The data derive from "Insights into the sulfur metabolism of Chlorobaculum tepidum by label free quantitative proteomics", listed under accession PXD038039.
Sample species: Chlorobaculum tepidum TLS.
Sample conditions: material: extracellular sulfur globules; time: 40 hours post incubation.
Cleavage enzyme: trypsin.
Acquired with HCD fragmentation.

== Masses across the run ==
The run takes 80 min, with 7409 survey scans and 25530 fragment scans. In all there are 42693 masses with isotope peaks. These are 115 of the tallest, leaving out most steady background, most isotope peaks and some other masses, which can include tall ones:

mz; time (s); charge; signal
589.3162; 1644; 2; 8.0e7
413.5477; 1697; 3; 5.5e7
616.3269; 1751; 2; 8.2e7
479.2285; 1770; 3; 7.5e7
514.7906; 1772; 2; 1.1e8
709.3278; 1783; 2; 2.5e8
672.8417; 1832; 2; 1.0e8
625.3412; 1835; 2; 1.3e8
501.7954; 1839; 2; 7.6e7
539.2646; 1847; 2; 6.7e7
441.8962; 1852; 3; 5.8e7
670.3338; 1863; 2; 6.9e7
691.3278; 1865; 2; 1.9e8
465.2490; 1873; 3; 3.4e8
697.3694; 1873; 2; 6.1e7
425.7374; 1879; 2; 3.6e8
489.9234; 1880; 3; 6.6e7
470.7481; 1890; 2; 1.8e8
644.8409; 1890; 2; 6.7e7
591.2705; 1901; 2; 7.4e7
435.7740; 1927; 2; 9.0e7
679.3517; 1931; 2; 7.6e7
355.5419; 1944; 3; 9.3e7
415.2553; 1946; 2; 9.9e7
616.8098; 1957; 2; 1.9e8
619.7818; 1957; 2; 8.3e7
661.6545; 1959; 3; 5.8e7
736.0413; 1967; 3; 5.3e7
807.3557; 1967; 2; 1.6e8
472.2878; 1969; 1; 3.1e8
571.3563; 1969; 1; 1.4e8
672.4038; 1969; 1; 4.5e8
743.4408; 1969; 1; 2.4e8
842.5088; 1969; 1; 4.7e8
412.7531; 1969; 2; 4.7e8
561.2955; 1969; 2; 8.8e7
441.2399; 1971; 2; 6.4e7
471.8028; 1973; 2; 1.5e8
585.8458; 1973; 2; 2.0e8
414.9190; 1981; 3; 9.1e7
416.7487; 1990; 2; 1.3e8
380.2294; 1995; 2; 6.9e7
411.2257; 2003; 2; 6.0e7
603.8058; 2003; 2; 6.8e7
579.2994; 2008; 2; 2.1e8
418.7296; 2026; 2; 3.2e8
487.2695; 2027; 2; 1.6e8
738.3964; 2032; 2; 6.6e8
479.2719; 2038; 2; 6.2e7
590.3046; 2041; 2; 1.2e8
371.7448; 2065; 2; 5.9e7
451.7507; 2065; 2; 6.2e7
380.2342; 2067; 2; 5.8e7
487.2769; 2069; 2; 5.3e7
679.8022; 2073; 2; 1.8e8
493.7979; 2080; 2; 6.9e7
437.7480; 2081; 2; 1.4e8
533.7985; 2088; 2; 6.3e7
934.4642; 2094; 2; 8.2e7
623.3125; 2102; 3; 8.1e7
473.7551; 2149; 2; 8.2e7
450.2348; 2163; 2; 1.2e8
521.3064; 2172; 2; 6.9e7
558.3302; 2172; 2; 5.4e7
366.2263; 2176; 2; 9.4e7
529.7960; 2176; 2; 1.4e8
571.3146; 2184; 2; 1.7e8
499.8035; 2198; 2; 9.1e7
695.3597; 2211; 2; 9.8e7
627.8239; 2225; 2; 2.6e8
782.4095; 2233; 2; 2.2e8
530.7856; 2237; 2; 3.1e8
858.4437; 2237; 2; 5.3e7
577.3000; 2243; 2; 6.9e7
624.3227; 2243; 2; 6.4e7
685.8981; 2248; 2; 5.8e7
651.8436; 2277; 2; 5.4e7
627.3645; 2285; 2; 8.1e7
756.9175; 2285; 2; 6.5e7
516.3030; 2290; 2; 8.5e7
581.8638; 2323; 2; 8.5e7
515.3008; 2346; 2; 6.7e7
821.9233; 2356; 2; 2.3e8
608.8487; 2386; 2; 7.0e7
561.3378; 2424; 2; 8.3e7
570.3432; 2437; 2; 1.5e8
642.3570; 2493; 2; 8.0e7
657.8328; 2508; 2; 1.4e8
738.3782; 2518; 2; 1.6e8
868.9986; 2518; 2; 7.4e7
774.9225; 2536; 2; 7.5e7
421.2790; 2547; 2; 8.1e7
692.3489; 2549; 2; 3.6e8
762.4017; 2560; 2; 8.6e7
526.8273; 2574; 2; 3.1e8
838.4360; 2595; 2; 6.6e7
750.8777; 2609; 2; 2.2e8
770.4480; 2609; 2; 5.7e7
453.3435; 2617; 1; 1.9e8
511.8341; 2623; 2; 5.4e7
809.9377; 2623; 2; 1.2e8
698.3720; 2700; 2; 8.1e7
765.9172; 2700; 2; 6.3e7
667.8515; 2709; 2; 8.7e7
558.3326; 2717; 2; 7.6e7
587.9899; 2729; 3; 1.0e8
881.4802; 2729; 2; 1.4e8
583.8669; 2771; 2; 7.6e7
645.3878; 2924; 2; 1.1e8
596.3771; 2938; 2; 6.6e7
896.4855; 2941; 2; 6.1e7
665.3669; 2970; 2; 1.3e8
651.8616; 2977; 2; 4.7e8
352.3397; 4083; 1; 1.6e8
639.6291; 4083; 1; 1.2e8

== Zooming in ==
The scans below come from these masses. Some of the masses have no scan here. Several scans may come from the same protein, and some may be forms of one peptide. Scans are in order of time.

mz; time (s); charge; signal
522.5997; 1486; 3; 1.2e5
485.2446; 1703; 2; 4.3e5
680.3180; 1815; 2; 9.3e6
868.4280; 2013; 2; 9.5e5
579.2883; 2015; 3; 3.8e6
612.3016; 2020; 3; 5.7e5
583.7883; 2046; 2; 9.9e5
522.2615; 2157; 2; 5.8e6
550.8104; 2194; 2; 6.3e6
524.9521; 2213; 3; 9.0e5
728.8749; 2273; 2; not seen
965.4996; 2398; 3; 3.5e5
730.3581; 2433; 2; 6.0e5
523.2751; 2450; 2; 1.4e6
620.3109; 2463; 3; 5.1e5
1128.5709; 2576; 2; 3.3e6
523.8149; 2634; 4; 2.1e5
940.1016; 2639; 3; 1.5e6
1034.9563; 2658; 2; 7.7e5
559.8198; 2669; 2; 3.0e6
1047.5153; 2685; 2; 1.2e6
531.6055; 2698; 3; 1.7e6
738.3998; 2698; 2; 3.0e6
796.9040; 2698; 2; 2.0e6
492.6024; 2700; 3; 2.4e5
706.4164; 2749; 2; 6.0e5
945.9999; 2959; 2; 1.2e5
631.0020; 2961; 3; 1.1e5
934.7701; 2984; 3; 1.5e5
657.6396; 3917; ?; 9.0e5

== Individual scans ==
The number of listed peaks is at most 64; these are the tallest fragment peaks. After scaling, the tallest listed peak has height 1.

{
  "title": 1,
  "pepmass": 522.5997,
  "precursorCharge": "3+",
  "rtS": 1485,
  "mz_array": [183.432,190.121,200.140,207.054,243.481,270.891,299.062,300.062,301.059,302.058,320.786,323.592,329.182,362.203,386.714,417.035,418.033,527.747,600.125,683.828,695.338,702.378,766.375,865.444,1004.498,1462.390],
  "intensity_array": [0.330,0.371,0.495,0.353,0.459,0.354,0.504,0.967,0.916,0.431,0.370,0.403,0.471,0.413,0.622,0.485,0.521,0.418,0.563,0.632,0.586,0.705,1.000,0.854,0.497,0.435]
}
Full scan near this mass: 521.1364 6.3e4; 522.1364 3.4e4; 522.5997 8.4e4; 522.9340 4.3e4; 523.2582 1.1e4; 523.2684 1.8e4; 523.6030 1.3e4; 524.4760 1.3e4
Ion assignments: y4 = 362.203; y7 = 695.338; y8 = 766.375; y9 = 865.444; y13++ = 683.828; b2 = 200.140; b3 = 329.182; y8-CH4SO = 702.378
Candidate peptides:
- AKEEDKVASM(ox)VAGSK [90%]
Source protein: Vitamin B12-dependent ribonucleotide reductase (CT0578, Q8KEV4)

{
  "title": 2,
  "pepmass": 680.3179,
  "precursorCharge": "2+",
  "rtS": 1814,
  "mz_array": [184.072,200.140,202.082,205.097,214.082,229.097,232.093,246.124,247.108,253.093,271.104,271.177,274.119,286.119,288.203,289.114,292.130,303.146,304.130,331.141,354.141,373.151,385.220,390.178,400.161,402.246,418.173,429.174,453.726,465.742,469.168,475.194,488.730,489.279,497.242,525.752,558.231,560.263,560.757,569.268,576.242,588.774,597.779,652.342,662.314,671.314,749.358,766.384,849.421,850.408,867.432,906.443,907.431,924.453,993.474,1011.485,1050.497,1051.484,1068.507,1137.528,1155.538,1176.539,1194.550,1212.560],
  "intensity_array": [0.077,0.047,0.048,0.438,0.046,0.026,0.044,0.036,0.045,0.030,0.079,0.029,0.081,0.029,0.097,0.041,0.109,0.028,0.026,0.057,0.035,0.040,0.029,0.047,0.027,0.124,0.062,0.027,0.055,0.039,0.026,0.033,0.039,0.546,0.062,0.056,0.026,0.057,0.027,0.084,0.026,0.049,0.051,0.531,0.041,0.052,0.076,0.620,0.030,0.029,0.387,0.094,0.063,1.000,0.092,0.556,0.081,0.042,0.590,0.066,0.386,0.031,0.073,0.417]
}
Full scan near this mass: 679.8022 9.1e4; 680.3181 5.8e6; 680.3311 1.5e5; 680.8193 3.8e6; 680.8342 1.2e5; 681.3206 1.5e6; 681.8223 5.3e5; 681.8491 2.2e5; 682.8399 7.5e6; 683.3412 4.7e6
Ion assignments: y2 = 288.203; y3 = 402.246; y4 = 489.279; y5 = 652.342; y6 = 766.384; y7 = 867.432; y8 = 924.453; y9 = 1011.485; y10 = 1068.507; y11 = 1155.538; y12 = 1212.560; b2 = 205.097; b3 = 292.130; y2-NH3 = 271.177; y3-NH3 = 385.220; y6-NH3 = 749.358; y7-H2O = 849.421; y7-NH3 = 850.408; y8-H2O = 906.443; y8-NH3 = 907.431; y8-H2O++ = 453.726; y9-H2O = 993.474; y9-H2O++ = 497.242; y10-H2O = 1050.497; y10-NH3 = 1051.484; y10-H2O++ = 525.752; y11-H2O = 1137.528; y11-H2O++ = 569.268; y12-H2O = 1194.550; y12-H2O++ = 597.779; b3-H2O = 274.119; b4-H2O = 331.141; b5-H2O = 418.173; b6-H2O = 475.194; b7-H2O = 576.242; prec-H2O++ = 671.314; internal-SN-H2O = 184.072; internal-SN = 202.082; internal-SGS-H2O = 214.082; internal-SGS = 232.093; internal-GSGS = 289.114
Candidate peptides:
- FGSGSGTNYSNLR [99%]
Source protein: Vitamin B12-dependent ribonucleotide reductase (CT0578, Q8KEV4)

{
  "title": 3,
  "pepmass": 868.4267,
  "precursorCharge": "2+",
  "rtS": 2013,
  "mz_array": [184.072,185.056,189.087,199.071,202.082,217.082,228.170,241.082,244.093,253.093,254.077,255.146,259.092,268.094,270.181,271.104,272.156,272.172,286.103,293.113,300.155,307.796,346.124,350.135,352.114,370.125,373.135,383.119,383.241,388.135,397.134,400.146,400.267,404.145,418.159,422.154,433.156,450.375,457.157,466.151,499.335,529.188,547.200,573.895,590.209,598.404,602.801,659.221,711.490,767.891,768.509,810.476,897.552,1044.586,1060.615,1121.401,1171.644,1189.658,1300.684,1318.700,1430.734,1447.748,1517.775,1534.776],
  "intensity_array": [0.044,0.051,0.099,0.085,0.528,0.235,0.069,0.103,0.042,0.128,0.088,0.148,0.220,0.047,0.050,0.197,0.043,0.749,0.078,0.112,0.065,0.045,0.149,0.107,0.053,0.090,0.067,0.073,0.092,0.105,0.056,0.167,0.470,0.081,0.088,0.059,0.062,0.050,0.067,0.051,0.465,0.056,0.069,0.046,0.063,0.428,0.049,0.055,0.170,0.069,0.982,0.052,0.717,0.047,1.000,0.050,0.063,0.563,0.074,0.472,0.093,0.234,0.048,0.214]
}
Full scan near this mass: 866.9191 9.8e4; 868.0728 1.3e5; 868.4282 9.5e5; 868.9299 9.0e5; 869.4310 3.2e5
Ion assignments: y2 = 272.172; y3 = 400.267; y4 = 499.335; y5 = 598.404; y6 = 711.490; y7 = 768.509; y8 = 897.552; y9 = 1060.615; y10 = 1189.658; y11 = 1318.700; y12 = 1447.748; y13 = 1534.776; y13++ = 767.891; b2 = 202.082; b4 = 418.159; b5 = 547.200; y2-NH3 = 255.146; y3-NH3 = 383.241; y10-H2O = 1171.644; y11-H2O = 1300.684; b2-H2O = 184.072; b2-NH3 = 185.056; b3-H2O = 271.104; b4-H2O = 400.146; b5-H2O = 529.188; b6-NH3 = 659.221; internal-SE-CO = 189.087; internal-SE-H2O = 199.071; internal-SE = 217.082; internal-VK = 228.170; internal-EE-H2O = 241.082; internal-EE = 259.092; internal-GLV = 270.181; internal-EY = 293.113; internal-EGL = 300.155; internal-SEE = 346.124; internal-YEG = 350.135; internal-EEE-H2O = 370.125; internal-EEE = 388.135; internal-EEY-H2O = 404.145; internal-EEY = 422.154; internal-SSEE = 433.156
Candidate peptides:
- NSSEEEYEGLVVKPR [99%]
Source protein: Vitamin B12-dependent ribonucleotide reductase (CT0578, Q8KEV4)

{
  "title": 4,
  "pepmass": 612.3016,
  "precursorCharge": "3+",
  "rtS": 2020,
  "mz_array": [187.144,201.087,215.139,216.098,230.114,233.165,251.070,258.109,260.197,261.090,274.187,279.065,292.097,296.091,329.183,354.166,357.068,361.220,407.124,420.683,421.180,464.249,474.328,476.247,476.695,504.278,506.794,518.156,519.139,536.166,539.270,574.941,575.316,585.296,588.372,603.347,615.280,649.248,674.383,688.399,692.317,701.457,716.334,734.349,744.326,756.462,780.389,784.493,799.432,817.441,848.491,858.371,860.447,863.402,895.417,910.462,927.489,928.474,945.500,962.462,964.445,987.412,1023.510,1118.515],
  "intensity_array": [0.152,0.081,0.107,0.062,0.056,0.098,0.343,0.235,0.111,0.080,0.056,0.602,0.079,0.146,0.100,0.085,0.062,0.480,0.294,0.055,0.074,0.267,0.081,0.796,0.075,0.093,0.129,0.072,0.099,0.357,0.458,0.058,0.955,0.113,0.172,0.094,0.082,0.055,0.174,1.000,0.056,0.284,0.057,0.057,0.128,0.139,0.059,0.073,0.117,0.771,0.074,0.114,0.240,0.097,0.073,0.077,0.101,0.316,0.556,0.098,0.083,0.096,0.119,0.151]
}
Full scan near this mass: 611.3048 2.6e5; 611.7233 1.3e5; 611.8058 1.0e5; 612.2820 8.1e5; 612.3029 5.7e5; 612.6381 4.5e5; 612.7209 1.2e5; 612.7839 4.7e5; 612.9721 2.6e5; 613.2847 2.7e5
Ion assignments: y2 = 260.197; y3++ = 187.144; y4 = 474.328; y5 = 588.372; y6 = 701.457; y7 = 848.491; b3 = 216.098; b6 = 615.280; b7 = 744.326; b8 = 858.371; b9 = 987.412; y7-CH4SO = 784.493; b8-H2O++ = 420.683; b8-NH3++ = 421.180; a7 = 716.334
Candidate peptides:
- GGTDRQENEM(ox)LNTLIK [90%]
Source protein: Vitamin B12-dependent ribonucleotide reductase (CT0578, Q8KEV4)
Probably co-isolated: EAYGEAVESLR (2+, m/z 612.30): b2 = 201.087; y4 = 504.278; y5 = 603.347; y6 = 674.383; y8 = 860.447; y9 = 1023.510

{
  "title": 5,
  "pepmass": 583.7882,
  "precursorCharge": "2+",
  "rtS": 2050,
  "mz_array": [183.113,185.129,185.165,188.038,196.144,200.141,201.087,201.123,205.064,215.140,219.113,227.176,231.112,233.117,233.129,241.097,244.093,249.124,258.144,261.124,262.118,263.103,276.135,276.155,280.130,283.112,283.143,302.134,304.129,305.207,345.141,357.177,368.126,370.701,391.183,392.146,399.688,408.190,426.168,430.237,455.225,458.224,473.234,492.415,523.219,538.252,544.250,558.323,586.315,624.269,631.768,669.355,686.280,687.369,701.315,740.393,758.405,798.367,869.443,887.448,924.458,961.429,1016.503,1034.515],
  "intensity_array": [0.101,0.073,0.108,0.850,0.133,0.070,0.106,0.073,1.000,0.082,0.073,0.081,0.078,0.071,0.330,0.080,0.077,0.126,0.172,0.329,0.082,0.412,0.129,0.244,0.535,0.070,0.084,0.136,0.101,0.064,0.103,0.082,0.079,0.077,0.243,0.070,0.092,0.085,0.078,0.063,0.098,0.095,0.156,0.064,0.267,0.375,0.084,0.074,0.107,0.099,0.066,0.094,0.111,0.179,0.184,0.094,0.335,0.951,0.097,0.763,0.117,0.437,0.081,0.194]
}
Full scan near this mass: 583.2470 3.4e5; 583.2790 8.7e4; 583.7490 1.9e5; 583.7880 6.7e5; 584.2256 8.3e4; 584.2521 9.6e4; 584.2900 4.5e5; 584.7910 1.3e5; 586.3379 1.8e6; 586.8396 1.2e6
Ion assignments: y2 = 280.130; b5 = 473.234; b6 = 586.315; b7 = 687.369; b8 = 758.405; b9 = 887.448; b10 = 1034.515; y2-H2O = 262.118; y2-NH3 = 263.103; y3-NH3 = 392.146; b5-H2O = 455.225; b7-H2O = 669.355; b8-H2O = 740.393; b8-H2O++ = 370.701; b9-H2O = 869.443; b10-H2O = 1016.503; a6 = 558.323; internal-GAD = 244.093; internal-TAE = 302.134; internal-TGAD = 345.141; internal-GADI = 357.177
Candidate peptides:
- KTGADITAEFN [99%]
Source protein: Ribonuclease G (cafA, Q8KAA6)
Probably co-isolated: GM(ox)YPYFDEK (2+, m/z 583.25): b2 = 205.064; y2 = 276.155; b3 = 368.126; y3 = 391.183; y4 = 538.252; y5 = 701.315; y6 = 798.367; y7 = 961.429

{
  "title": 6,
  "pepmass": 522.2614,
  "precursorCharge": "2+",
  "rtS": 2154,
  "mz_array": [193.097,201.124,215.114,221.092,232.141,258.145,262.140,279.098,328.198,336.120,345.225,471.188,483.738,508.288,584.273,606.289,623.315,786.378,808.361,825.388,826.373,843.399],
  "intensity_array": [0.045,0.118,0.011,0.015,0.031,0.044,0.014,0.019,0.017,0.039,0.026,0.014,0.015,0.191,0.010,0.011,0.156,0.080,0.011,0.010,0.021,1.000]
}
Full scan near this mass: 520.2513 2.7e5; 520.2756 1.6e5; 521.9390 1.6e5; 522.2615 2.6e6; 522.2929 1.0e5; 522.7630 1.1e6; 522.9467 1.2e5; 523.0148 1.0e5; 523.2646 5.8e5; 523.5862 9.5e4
Ion assignments: y2 = 232.141; y3 = 345.225; y4 = 508.288; y5 = 623.315; y6 = 786.378; y7 = 843.399; b2 = 201.124; b3 = 258.145; y2-NH3 = 215.114; y3-NH3 = 328.198; y5-NH3 = 606.289; y7-H2O = 825.388; y7-NH3 = 826.373; internal-GY-CO = 193.097; internal-GY = 221.092; internal-YD = 279.098; internal-GYD = 336.120
Candidate peptides:
- SIGYDYLGR [99%]
Source protein: Vitamin B12-dependent ribonucleotide reductase (CT0578, Q8KEV4)

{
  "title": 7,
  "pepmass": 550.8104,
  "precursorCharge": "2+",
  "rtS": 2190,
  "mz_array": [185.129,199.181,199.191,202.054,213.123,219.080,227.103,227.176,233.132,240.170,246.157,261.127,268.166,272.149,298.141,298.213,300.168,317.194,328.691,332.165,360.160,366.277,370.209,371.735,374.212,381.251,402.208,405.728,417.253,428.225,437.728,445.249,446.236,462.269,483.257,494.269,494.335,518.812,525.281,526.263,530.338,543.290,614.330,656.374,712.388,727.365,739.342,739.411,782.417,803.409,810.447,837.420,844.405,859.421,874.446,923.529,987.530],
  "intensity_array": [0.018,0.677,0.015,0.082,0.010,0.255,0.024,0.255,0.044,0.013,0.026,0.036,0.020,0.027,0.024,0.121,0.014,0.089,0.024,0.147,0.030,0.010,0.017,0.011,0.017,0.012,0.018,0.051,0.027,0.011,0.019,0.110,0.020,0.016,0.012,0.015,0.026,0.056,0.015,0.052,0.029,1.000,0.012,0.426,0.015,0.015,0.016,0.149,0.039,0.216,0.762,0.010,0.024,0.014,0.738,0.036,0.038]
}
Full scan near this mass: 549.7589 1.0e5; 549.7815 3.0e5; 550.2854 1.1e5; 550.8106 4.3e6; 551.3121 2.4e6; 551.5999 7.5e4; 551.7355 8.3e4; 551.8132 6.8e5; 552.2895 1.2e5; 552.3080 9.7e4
Ion assignments: y2 = 246.157; y3 = 317.194; y4 = 446.236; y5 = 543.290; y5++ = 272.149; y6 = 656.374; y6++ = 328.691; y7 = 803.409; y7++ = 402.208; y8 = 874.446; y8++ = 437.728; y9 = 987.530; y9++ = 494.269; b2 = 227.176; b3 = 298.213; b4 = 445.249; y3-NH3 = 300.168; y4-H2O = 428.225; y5-H2O = 525.281; y5-NH3 = 526.263; y7-CH4SO = 739.411; y7-CH4SO++ = 370.209; y8-CH4SO = 810.447; y8-CH4SO++ = 405.728; y9-CH4SO = 923.529; y9-CH4SO++ = 462.269; b4-CH4SO = 381.251; b5-CH4SO = 494.335; a2 = 199.181; a4 = 417.253; prec-CH4SO++ = 518.812; internal-IA = 185.129; internal-AM(ox) = 219.080; internal-PE = 227.103; internal-M(ox)L-CO = 233.132; internal-M(ox)L = 261.127; internal-PEA = 298.141; internal-IAM(ox) = 332.165
Candidate peptides:
- LIAM(ox)LPEAAR [99%]
Source protein: Heptosyltransferase (CT2137, Q8KAL9)

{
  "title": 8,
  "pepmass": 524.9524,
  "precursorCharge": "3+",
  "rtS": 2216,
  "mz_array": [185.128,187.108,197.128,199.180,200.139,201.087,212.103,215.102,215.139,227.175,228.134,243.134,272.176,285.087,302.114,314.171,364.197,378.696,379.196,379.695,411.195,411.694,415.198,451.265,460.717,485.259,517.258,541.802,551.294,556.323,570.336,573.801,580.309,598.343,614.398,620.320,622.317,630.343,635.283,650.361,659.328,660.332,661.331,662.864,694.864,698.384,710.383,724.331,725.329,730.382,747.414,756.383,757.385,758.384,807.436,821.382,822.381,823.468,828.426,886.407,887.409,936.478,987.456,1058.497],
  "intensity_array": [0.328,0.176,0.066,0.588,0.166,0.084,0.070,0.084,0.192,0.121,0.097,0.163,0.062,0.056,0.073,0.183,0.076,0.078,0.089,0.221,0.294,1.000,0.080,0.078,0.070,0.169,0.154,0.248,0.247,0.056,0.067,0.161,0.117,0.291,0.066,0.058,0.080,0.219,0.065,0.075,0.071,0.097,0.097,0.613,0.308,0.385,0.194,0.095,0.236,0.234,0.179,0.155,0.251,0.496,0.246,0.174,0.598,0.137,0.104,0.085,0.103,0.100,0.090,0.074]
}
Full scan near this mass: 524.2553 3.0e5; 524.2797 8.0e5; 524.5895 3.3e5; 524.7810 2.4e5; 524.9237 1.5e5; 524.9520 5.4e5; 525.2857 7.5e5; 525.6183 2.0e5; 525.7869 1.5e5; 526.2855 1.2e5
Ion assignments: y5 = 635.283; y7++ = 460.717; y8++ = 517.258; y9++ = 573.801; y10++ = 630.343; y11++ = 694.864; y12++ = 730.382; b2 = 185.128; b3 = 314.171; y8-CH4SO++ = 485.259; y9-CH4SO++ = 541.802; y10-CH4SO++ = 598.343; y11-CH4SO++ = 662.864; y12-CH4SO++ = 698.384
Candidate peptides:
- LAELIIERPESM(ox)R [90%]
Source protein: Ribonuclease G (cafA, Q8KAA6)
Probably co-isolated: LENLEYLR (2+, m/z 525.29): b2 = 243.134; y3 = 451.265; y4 = 580.309; y6 = 807.436; y7 = 936.478

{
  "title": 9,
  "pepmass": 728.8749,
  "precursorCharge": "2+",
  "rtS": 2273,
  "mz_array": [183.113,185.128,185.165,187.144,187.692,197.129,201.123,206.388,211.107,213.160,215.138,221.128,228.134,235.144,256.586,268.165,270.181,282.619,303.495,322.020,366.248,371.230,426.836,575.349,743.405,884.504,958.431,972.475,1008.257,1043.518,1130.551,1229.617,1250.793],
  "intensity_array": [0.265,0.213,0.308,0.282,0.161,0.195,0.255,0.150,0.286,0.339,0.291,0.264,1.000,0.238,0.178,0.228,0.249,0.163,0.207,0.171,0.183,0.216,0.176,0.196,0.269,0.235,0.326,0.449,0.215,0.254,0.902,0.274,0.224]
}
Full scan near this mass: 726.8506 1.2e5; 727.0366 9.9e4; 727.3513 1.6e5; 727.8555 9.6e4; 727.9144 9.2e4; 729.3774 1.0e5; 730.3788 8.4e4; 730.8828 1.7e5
Ion assignments: y8 = 972.475; y9 = 1043.518; y10 = 1130.551; y11 = 1229.617; b2 = 228.134; b2-NH3 = 211.107
Candidate peptides:
- INVSAGYYSVVER [90%]
Source protein: Heptosyltransferase (CT2137, Q8KAL9)

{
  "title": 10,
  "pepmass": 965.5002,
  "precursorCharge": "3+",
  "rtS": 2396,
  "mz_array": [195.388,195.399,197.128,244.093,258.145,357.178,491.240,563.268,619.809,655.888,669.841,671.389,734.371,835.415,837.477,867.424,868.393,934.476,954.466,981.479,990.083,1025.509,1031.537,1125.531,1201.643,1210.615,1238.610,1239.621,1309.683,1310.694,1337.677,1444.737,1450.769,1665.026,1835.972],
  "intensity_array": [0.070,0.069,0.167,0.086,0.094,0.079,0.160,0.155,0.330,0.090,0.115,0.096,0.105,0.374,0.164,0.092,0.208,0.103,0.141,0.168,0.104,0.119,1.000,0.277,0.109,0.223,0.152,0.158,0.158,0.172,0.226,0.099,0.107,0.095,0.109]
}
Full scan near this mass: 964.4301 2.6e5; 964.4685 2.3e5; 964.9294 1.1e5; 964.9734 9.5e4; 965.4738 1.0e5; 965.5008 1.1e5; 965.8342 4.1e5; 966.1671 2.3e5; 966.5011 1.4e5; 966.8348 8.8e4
Ion assignments: y7 = 734.371; y8 = 835.415; y9 = 934.476; y10 = 1031.537; y12 = 1201.643; y15 = 1444.737; b3 = 258.145; b9 = 954.466; b11 = 1125.531; b11++ = 563.268; b12 = 1238.610; b12++ = 619.809; b13 = 1337.677; b14 = 1450.769; b18-NH3++ = 867.424; a12 = 1210.615; a13 = 1309.683; internal-VP = 197.128; internal-EN = 244.093; internal-IGAD = 357.178; b12 isotope = 1239.621; a13 isotope = 1310.694
Candidate peptides:
- TGVPQRDAEGNLVIGADGLPVTGSENSIK [90%]
Source protein: Vitamin B12-dependent ribonucleotide reductase (CT0578, Q8KEV4)

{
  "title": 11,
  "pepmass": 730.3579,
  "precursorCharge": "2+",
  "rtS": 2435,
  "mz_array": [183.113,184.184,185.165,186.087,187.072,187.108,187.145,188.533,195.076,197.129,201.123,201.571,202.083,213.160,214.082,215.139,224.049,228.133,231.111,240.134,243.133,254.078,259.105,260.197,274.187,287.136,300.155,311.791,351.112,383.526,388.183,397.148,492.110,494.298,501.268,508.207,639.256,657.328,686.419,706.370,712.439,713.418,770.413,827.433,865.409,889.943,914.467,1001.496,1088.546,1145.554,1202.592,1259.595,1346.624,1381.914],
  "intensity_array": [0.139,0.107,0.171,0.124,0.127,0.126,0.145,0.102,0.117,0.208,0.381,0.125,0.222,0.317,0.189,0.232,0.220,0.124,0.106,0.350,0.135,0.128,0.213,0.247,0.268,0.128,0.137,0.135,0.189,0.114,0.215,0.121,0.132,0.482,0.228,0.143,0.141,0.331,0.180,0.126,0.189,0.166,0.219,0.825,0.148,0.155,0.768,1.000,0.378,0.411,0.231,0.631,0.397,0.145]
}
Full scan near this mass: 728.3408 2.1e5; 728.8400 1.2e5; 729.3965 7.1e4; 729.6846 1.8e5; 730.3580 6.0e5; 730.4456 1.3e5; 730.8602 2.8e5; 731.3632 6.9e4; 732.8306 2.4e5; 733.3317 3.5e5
Ion assignments: y2 = 260.197; y4 = 494.298; y5 = 657.328; y6 = 770.413; y7 = 827.433; y8 = 914.467; y9 = 1001.496; y11 = 1145.554; y13 = 1259.595; y14 = 1346.624; b2 = 201.123; b2-H2O = 183.113; b3-H2O = 240.134; internal-SGG = 202.083; internal-SGGG = 259.105
Candidate peptides:
- LSGGGSSSGLM(diox)SFLK [90%]
Source protein: Vitamin B12-dependent ribonucleotide reductase (CT0578, Q8KEV4)

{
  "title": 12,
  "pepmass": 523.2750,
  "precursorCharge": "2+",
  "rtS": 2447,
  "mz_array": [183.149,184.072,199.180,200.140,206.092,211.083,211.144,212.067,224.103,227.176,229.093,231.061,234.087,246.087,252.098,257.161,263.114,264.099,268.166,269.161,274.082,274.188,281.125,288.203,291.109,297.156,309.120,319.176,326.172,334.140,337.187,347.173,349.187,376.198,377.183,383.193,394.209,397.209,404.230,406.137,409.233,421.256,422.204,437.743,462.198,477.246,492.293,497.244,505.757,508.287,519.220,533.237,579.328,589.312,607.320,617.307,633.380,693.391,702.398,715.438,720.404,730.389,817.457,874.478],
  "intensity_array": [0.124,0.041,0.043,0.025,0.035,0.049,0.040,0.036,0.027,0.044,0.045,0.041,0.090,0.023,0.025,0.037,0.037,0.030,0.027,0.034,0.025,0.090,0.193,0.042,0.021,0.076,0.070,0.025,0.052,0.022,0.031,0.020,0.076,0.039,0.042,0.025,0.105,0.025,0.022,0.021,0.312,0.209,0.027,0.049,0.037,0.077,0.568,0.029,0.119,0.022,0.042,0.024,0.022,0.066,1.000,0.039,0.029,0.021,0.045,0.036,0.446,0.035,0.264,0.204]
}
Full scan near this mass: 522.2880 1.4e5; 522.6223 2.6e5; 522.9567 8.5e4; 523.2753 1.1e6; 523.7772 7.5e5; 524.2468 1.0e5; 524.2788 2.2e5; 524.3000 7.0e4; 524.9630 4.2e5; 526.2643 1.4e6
Ion assignments: y2 = 274.188; y3 = 421.256; y4 = 492.293; y5 = 607.320; y6 = 720.404; y7 = 817.457; y7++ = 409.233; y8 = 874.478; y8++ = 437.743; b3 = 229.093; y2-NH3 = 257.161; y3-NH3 = 404.230; y5-H2O = 589.312; y6-H2O = 702.398; b3-H2O = 211.083; b3-NH3 = 212.067; b4-NH3 = 309.120; b5-NH3 = 422.204; internal-PL-CO = 183.149; internal-PL = 211.144; internal-GPL = 268.166; internal-PLD = 326.172; internal-DAF = 334.140; internal-GPLD = 383.193; internal-PLDA = 397.209
Candidate peptides:
- GNGPLDAFVR [99%]
Source protein: 2-isopropylmalate synthase (leuA-2, Q8KAP9)

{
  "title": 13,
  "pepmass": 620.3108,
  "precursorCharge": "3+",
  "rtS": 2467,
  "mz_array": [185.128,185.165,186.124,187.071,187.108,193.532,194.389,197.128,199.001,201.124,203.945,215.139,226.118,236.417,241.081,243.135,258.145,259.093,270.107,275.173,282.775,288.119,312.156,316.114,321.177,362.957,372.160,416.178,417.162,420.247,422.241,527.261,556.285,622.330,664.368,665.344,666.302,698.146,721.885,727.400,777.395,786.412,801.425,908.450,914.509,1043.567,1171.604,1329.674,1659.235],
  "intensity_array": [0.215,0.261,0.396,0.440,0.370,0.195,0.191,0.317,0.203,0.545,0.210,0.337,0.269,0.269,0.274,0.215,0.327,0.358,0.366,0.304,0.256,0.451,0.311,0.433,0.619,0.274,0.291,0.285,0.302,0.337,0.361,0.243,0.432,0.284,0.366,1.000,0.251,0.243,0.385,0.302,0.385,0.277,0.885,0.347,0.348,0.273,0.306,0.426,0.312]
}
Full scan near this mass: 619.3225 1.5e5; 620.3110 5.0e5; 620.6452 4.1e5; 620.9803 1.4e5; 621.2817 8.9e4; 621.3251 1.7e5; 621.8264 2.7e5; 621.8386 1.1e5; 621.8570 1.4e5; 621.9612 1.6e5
Ion assignments: y2 = 275.173; y3 = 422.241; y5 = 664.368; y6 = 801.425; y7 = 914.509; y9 = 1171.604; y11 = 1329.674; y11++ = 665.344; y12++ = 721.885; y13++ = 786.412; b3 = 288.119; b4 = 417.162; y2-NH3 = 258.145; y13-H2O++ = 777.395; b3-H2O = 270.107; internal-GEE = 316.114; internal-SAEQ = 416.178; internal-HELF = 527.261
Candidate peptides:
- TGEELSAEQIHELFQK [99%]
Source protein: 2-isopropylmalate synthase (leuA-2, Q8KAP9)

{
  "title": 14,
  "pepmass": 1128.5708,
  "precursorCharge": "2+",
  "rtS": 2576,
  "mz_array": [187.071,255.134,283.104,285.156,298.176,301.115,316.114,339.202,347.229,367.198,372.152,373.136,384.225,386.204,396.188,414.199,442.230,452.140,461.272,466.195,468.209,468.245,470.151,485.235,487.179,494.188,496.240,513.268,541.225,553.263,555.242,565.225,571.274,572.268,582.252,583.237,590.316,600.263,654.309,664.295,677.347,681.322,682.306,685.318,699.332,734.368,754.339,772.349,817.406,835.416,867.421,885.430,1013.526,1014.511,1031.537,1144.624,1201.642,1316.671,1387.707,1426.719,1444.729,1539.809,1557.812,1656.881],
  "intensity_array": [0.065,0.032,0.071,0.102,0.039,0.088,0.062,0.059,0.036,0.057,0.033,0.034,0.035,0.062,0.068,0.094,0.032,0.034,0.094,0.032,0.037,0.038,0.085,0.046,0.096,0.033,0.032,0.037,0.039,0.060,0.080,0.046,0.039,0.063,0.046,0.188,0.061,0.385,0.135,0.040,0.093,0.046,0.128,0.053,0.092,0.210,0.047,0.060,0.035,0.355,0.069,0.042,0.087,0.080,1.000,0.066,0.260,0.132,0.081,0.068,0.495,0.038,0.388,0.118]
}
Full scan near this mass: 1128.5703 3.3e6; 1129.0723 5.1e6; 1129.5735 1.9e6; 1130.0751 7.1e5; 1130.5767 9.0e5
Compared with scan 10, this peptide measures about 638.35 Da lighter. Recurring here: that scan's y7, y8, y10, y12 and y15. Moved by the same mass: that scan's b9 to 316.114 (b3 here), b11 to 487.179 (b5 here), b12 to 600.263 (b6 here), b13 to 699.332 (b7 here).
Ion assignments: y3 = 347.229; y4 = 461.272; y5 = 590.316; y6 = 677.347; y7 = 734.368; y8 = 835.416; y10 = 1031.537; y11 = 1144.624; y12 = 1201.642; y13 = 1316.671; y14 = 1387.707; y15 = 1444.729; y16 = 1557.812; y17 = 1656.881; b2 = 187.071; b3 = 316.114; b4 = 373.136; b5 = 487.179; b6 = 600.263; b7 = 699.332; y8-H2O = 817.406; y10-H2O = 1013.526; y10-NH3 = 1014.511; y15-H2O = 1426.719; y16-H2O = 1539.809; b5-NH3 = 470.151; b6-H2O = 582.252; b6-NH3 = 583.237; b7-H2O = 681.322; b7-NH3 = 682.306; a6 = 572.268; internal-EGN-H2O = 283.104; internal-GNL = 285.156; internal-PVT = 298.176; internal-EGN = 301.115; internal-AEGN = 372.152; internal-GNLV = 384.225; internal-EGNL = 414.199; internal-PVTGS = 442.230; internal-PVTGSE = 571.274
Candidate peptides:
- DAEGNLVIGADGLPVTGSENSIK [99%]
Source protein: Vitamin B12-dependent ribonucleotide reductase (CT0578, Q8KEV4)

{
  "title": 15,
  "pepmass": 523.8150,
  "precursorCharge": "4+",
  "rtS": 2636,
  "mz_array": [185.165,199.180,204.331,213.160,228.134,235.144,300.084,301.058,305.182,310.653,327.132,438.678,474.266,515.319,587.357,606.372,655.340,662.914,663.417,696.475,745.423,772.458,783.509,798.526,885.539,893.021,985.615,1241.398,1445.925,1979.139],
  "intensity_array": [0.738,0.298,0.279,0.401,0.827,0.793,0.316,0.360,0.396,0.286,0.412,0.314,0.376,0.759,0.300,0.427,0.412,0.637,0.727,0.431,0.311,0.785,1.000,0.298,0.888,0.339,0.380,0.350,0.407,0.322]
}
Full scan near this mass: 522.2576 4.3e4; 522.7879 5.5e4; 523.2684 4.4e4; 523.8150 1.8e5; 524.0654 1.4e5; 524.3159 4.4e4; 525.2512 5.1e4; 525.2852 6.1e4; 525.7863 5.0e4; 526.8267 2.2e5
Ion assignments: y3 = 305.182; y5 = 515.319; y7 = 772.458; y8 = 885.539; y11++ = 606.372; y12++ = 662.914; y18 = 1979.139; b6 = 655.340; internal-PND = 327.132; y12++ isotope = 663.417
Candidate peptides:
- LKPNDSILVQVIKEPIGTK [90%]
Source protein: Ribonuclease G (cafA, Q8KAA6)

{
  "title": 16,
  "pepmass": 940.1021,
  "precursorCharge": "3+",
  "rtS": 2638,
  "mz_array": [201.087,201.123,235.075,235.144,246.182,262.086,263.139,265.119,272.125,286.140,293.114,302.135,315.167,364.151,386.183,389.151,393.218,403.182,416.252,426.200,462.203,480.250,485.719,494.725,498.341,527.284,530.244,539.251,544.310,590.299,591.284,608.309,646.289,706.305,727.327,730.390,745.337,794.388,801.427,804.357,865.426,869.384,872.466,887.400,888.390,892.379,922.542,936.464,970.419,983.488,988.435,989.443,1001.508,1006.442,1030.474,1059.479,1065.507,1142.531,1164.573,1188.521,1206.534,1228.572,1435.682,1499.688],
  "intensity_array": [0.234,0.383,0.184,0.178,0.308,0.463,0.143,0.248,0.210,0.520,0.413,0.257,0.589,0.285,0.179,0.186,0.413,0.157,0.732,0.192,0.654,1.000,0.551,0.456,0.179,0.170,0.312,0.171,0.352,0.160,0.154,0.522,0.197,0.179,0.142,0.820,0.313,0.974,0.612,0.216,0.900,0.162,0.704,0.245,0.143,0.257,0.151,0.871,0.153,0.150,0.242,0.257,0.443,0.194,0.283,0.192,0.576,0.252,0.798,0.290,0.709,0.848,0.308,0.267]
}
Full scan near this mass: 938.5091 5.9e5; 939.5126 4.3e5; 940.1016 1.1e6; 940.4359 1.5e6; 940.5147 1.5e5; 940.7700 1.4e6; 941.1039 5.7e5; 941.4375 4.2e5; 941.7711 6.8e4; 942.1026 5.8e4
Ion assignments: y2 = 246.182; y3 = 393.218; y4 = 480.250; y5 = 608.309; y6 = 794.388; y7 = 865.426; y8 = 936.464; y9 = 1065.507; y10 = 1228.572; y13 = 1499.688; b2 = 201.123; b3 = 315.167; b4 = 462.203; b6 = 646.289; b8 = 804.357; b12 = 1206.534; y4-CH4SO = 416.252; y5-CH4SO = 544.310; y5-H2O = 590.299; y5-NH3 = 591.284; y6-CH4SO = 730.390; y7-CH4SO = 801.427; y8-CH4SO = 872.466; y9-CH4SO = 1001.508; y10-CH4SO = 1164.573; y13-CH4SO = 1435.682; b9-H2O = 887.400; b10-H2O = 988.435; b11-H2O = 1059.479; b12-CH4SO = 1142.531; b12-H2O = 1188.521; internal-AE = 201.087; internal-SM(ox) = 235.075; internal-VY-CO = 235.144; internal-NM(ox) = 262.086; internal-VY = 263.139; internal-YE-CO = 265.119; internal-PSS = 272.125; internal-IGD = 286.140; internal-YE = 293.114; internal-TAE = 302.135; internal-YEA = 364.151; internal-AWQ = 386.183; internal-TTAE = 403.182; b10-H2O isotope = 989.443
Candidate peptides:
- TVNM(ox)PSSATTAEIGDVYEAAWQSM(ox)VK [99%]
Source protein: Vitamin B12-dependent ribonucleotide reductase (CT0578, Q8KEV4)

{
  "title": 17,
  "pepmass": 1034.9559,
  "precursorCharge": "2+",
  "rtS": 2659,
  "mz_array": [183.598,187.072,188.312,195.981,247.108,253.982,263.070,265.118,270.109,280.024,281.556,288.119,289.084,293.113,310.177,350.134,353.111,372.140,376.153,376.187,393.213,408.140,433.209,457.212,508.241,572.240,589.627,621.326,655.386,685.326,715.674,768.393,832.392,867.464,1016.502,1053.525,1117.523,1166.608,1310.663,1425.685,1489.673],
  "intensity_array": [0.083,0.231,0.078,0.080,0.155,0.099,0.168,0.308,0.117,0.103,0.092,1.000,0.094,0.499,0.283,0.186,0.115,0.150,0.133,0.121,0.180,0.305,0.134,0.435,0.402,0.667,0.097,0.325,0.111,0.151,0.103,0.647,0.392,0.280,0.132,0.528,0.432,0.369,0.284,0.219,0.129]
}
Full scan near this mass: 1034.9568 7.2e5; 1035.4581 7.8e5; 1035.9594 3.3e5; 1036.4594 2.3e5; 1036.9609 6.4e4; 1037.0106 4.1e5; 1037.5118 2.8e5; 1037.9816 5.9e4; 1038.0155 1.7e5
Ion assignments: y2 = 310.177; y3 = 457.212; y4 = 572.240; y5 = 685.326; y6 = 832.392; y9 = 1117.523; b3 = 288.119; y3-CH4SO = 393.213; y4-CH4SO = 508.241; y5-CH4SO = 621.326; y6-CH4SO = 768.393; y7-CH4SO = 867.464; y9-CH4SO = 1053.525; y10-CH4SO = 1166.608; y12-CH4SO = 1310.663; y13-CH4SO = 1425.685; b3-H2O = 270.109; internal-GEY = 350.134; internal-IDM(ox) = 376.153; internal-EVF = 376.187; internal-YED = 408.140; internal-GEVF = 433.209
Candidate peptides:
- TGEYEDGSLGEVFIDM(ox)YK [90%]
Source protein: Vitamin B12-dependent ribonucleotide reductase (CT0578, Q8KEV4)

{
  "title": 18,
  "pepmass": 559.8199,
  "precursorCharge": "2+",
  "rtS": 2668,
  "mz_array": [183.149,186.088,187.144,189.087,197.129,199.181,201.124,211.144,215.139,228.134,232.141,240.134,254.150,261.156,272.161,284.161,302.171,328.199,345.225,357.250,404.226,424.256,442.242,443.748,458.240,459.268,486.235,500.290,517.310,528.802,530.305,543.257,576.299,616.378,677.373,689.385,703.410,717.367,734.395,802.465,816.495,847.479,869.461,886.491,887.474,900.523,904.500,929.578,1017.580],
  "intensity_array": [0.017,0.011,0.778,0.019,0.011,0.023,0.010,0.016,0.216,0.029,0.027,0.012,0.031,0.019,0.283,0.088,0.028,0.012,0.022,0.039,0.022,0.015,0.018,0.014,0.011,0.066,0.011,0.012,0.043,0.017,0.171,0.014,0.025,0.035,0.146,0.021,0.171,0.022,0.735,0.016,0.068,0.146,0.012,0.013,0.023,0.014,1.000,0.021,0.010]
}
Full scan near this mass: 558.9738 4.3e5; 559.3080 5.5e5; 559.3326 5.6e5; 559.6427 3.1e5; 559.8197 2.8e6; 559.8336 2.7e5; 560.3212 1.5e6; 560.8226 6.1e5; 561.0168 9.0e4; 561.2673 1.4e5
Ion assignments: y2 = 232.141; y3 = 345.225; y4 = 459.268; y5 = 530.305; y6 = 677.373; y7 = 734.395; y8 = 847.479; y9 = 904.500; y10 = 1017.580; b2 = 215.139; b3 = 272.161; y3-NH3 = 328.199; y4-NH3 = 442.242; y7-NH3 = 717.367; y9-NH3 = 887.474; b2-H2O = 197.129; b3-H2O = 254.150; b5-H2O = 424.256; a2 = 187.144; internal-AN = 186.088; internal-NL = 228.134
Candidate peptides:
- TLGLGFANLGR [99%]
Source protein: Vitamin B12-dependent ribonucleotide reductase (CT0578, Q8KEV4)

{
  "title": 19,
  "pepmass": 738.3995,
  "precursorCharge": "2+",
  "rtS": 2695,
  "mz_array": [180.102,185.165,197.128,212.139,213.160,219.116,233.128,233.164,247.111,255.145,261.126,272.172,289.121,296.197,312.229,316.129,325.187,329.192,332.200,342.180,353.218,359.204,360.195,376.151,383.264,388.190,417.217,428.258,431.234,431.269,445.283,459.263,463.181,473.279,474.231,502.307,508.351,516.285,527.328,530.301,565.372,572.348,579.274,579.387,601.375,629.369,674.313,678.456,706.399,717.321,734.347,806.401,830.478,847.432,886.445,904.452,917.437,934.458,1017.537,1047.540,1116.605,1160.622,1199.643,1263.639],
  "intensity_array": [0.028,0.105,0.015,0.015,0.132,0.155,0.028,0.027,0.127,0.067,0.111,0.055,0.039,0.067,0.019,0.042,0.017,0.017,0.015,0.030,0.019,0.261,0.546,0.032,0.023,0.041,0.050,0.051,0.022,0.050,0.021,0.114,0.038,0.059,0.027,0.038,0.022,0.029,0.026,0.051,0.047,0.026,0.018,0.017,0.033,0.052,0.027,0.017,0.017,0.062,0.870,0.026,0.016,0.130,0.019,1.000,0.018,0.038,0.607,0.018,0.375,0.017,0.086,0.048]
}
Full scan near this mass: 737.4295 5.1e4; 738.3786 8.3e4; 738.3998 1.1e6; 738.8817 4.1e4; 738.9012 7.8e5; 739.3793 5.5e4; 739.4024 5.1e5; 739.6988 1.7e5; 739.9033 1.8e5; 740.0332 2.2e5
Ion assignments: y2 = 272.172; y3 = 359.204; y4 = 474.231; y6 = 734.347; y7 = 847.432; y8 = 904.452; y9 = 1017.537; y10 = 1116.605; y11 = 1263.639; b2 = 213.160; b3 = 360.195; b4 = 459.263; b5 = 572.348; b6 = 629.369; y2-NH3 = 255.145; y6-NH3 = 717.321; y8-H2O = 886.445; y11-CH4SO = 1199.643; b3-CH4SO = 296.197; b3-H2O = 342.180; b5-CH4SO = 508.351; b6-CH4SO = 565.372; b7-CH4SO = 678.456; a2 = 185.165; a3 = 332.200; a4 = 431.269; a6 = 601.375; prec-CH4SO++ = 706.399; internal-M(ox)V-CO = 219.116; internal-M(ox)V = 247.111; internal-LM(ox) = 261.126; internal-PYD = 376.151; internal-VLGI = 383.264; internal-M(ox)VLG = 417.217; internal-PYDS = 463.181; internal-LM(ox)VL = 473.279
Candidate peptides:
- VLM(ox)VLGIPYDSPR [99%]
Source protein: Vitamin B12-dependent ribonucleotide reductase (CT0578, Q8KEV4)

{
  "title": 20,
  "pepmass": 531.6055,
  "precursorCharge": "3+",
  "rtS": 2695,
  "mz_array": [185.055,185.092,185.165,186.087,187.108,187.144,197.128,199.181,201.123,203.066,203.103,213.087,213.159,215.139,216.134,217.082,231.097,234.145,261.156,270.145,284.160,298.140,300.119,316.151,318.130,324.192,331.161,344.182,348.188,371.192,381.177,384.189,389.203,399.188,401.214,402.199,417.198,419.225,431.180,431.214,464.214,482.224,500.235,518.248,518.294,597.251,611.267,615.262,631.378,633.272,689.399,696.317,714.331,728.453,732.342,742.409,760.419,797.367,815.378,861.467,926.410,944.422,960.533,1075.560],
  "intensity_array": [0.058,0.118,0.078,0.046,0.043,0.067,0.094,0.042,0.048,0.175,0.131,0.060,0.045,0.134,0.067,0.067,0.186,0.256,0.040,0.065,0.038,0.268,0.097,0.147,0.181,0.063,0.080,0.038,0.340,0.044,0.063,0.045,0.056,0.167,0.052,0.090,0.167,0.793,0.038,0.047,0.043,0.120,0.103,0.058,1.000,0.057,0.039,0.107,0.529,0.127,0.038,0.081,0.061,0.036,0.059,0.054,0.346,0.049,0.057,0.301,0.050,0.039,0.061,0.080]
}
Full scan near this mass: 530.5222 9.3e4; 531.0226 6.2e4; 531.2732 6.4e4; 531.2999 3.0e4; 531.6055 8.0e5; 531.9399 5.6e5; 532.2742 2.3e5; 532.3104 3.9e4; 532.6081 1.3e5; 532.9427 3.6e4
Ion assignments: y2 = 234.145; y3 = 348.188; y4 = 419.225; y5 = 518.294; y6 = 631.378; y7 = 760.419; y8 = 861.467; y9 = 960.533; y10 = 1075.560; b2 = 203.066; b3 = 316.151; b4 = 417.198; b5 = 518.248; b6 = 633.272; b7 = 732.342; y2-H2O = 216.134; y3-NH3 = 331.161; y4-H2O = 401.214; y4-NH3 = 402.199; y7-H2O = 742.409; b2-H2O = 185.055; b3-H2O = 298.140; b4-H2O = 399.188; b5-H2O = 500.235; b6-H2O = 615.262; b7-H2O = 714.331; b8-H2O = 815.378; b9-H2O = 944.422; a4 = 389.203; internal-TT-H2O = 185.092; internal-IV-CO = 185.165; internal-AN = 186.087; internal-LT-CO = 187.144; internal-LT-H2O = 197.128; internal-SL = 201.123; internal-TT = 203.103; internal-TE-H2O = 213.087; internal-IV = 213.159; internal-LT = 215.139; internal-TD = 217.082; internal-TE = 231.097; internal-TTD-H2O = 300.119; internal-TTD = 318.130; internal-TEI = 344.182; internal-LTTD = 431.214
Candidate peptides:
- DSLTTDVTEIVANSK [99%]
Source protein: Ribonuclease G (cafA, Q8KAA6)

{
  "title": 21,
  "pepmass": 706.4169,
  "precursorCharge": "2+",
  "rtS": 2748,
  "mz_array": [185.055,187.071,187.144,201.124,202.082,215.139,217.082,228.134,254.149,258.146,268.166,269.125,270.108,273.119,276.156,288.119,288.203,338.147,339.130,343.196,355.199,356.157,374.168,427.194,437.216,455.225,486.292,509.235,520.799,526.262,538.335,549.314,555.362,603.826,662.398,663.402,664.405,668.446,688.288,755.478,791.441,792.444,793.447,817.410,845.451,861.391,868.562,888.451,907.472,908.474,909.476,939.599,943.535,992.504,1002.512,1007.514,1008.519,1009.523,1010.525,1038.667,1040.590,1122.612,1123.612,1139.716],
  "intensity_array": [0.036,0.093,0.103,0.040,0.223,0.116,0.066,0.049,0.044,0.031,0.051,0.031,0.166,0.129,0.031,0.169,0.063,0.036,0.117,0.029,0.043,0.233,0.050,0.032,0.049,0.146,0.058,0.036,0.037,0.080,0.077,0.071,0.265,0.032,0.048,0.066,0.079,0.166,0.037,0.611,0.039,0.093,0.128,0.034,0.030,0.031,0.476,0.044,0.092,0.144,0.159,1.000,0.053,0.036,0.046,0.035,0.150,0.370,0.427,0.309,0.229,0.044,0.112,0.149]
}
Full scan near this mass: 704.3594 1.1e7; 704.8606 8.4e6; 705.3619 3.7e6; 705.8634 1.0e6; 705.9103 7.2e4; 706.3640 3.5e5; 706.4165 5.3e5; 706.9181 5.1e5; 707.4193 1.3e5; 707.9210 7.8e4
Ion assignments: y2 = 288.203; y5 = 555.362; y6 = 668.446; y7 = 755.478; y8 = 868.562; y9 = 939.599; y10 = 1038.667; y11 = 1139.716; b2 = 202.082; b3 = 273.119; b4 = 374.168; y5-NH3 = 538.335; b2-NH3 = 185.055; b4-H2O = 356.157; b5-H2O = 455.225; b6-H2O = 526.262; internal-TV = 201.124; internal-PAV = 268.166; internal-ATVA = 343.196
Candidate peptides:
- SNATVALSLPAVIR [99%]
Source protein: DUF3467 domain-containing protein (CT0924, Q8KDX0)

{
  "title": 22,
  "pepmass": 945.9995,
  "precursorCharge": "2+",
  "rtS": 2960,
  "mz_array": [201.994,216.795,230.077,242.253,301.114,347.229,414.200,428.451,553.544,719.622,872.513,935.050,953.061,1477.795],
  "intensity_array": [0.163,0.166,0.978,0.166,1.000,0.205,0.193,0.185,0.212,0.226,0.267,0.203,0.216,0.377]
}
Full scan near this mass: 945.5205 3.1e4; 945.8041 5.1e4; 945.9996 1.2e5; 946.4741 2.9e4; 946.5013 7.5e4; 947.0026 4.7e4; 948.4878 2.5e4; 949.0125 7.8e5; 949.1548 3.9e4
Ion assignments: y3 = 347.229; y8 = 872.513; y13 = 1477.795; b2 = 230.077; b3 = 301.114; b4 = 414.200
Candidate peptides:
- DNALYNSQLNQLVASLK [90%]
Source protein: Pentapeptide repeat family protein (CT1045, Q8KDK2)

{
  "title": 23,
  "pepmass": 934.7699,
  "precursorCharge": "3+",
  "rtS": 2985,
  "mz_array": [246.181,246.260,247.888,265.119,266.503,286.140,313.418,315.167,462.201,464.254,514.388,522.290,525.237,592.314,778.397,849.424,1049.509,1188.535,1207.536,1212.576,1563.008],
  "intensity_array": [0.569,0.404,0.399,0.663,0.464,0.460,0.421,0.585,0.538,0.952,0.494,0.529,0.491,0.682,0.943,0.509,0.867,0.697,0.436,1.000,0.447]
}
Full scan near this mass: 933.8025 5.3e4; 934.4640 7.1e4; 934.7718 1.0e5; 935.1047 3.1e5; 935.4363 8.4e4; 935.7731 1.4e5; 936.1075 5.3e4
Relative to scan 16, this peptide measures about 16.00 Da lighter. Recurring here: scan 16's b3, b4 and y2. Moved by the same mass: that scan's y4 to 464.254, y5 to 592.314, y6 to 778.397, y7 to 849.424, y9 to 1049.509.
Ion assignments: y2 = 246.181; y4 = 464.254; y5 = 592.314; y6 = 778.397; y7 = 849.424; y9 = 1049.509; y10 = 1212.576; b3 = 315.167; b4 = 462.201; b12-H2O = 1188.535; internal-IGD = 286.140
Candidate peptides:
- TVNM(ox)PSSATTAEIGDVYEAAWQSMVK [90%]
Source protein: Vitamin B12-dependent ribonucleotide reductase (CT0578, Q8KEV4)

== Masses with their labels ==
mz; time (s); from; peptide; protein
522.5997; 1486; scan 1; AKEEDKVASM(ox)VAGSK; Vitamin B12-dependent ribonucleotide reductase (Q8KEV4)
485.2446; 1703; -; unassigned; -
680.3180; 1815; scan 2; FGSGSGTNYSNLR; Vitamin B12-dependent ribonucleotide reductase (Q8KEV4)
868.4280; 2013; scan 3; NSSEEEYEGLVVKPR; Vitamin B12-dependent ribonucleotide reductase (Q8KEV4)
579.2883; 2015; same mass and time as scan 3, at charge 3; NSSEEEYEGLVVKPR; Vitamin B12-dependent ribonucleotide reductase (Q8KEV4)
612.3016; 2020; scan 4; GGTDRQENEM(ox)LNTLIK; Vitamin B12-dependent ribonucleotide reductase (Q8KEV4)
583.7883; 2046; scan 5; KTGADITAEFN; cafA
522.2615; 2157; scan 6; SIGYDYLGR; Vitamin B12-dependent ribonucleotide reductase (Q8KEV4)
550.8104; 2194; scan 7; LIAM(ox)LPEAAR; Heptosyltransferase (Q8KAL9)
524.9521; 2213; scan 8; LAELIIERPESM(ox)R; cafA
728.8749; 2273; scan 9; INVSAGYYSVVER; Heptosyltransferase (Q8KAL9)
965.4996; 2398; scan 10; TGVPQRDAEGNLVIGADGLPVTGSENSIK; Vitamin B12-dependent ribonucleotide reductase (Q8KEV4)
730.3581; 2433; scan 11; LSGGGSSSGLM(diox)SFLK; Vitamin B12-dependent ribonucleotide reductase (Q8KEV4)
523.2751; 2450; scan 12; GNGPLDAFVR; leuA-2
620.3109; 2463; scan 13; TGEELSAEQIHELFQK; leuA-2
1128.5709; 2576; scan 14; DAEGNLVIGADGLPVTGSENSIK; Vitamin B12-dependent ribonucleotide reductase (Q8KEV4)
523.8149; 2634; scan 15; LKPNDSILVQVIKEPIGTK; cafA
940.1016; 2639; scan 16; TVNM(ox)PSSATTAEIGDVYEAAWQSM(ox)VK; Vitamin B12-dependent ribonucleotide reductase (Q8KEV4)
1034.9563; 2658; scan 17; TGEYEDGSLGEVFIDM(ox)YK; Vitamin B12-dependent ribonucleotide reductase (Q8KEV4)
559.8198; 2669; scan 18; TLGLGFANLGR; Vitamin B12-dependent ribonucleotide reductase (Q8KEV4)
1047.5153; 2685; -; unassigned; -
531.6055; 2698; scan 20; DSLTTDVTEIVANSK; cafA
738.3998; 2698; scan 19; VLM(ox)VLGIPYDSPR; Vitamin B12-dependent ribonucleotide reductase (Q8KEV4)
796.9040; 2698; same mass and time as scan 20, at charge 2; DSLTTDVTEIVANSK; cafA
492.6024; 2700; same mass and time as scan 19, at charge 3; VLM(ox)VLGIPYDSPR; Vitamin B12-dependent ribonucleotide reductase (Q8KEV4)
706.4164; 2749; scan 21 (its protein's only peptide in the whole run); SNATVALSLPAVIR; DUF3467 domain-containing protein (Q8KDX0) (rests on one peptide)
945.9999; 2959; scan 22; DNALYNSQLNQLVASLK; Pentapeptide repeat family protein (Q8KDK2)
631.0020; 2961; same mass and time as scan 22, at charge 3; DNALYNSQLNQLVASLK; Pentapeptide repeat family protein (Q8KDK2)
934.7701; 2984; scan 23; TVNM(ox)PSSATTAEIGDVYEAAWQSMVK; Vitamin B12-dependent ribonucleotide reductase (Q8KEV4)
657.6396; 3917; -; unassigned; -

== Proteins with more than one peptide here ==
- Scans 1, 2, 3, 4, 6, 10, 11, 14, 16, 17, 18, 19 and 23: 12 peptides of Vitamin B12-dependent ribonucleotide reductase (CT0578, Q8KEV4). These scans cover residues 38-66, 186-198, 204-218, 257-271, 287-302, 497-520, 573-587, 835-860, 943-960 and 1023-1031 of its 1129 residues.
- Scans 5, 8, 15 and 20: 4 peptides of Ribonuclease G (cafA, Q8KAA6). These scans cover residues 28-40, 154-172, 280-294 and 550-560 of its 560 residues.
- Scans 7 and 9: 2 peptides of Heptosyltransferase (CT2137, Q8KAL9). These scans cover residues 121-133 and 220-229 of its 342 residues.
- Scans 12 and 13: 2 peptides of 2-isopropylmalate synthase (leuA-2, Q8KAP9). These scans cover residues 419-434 and 484-493 of its 562 residues.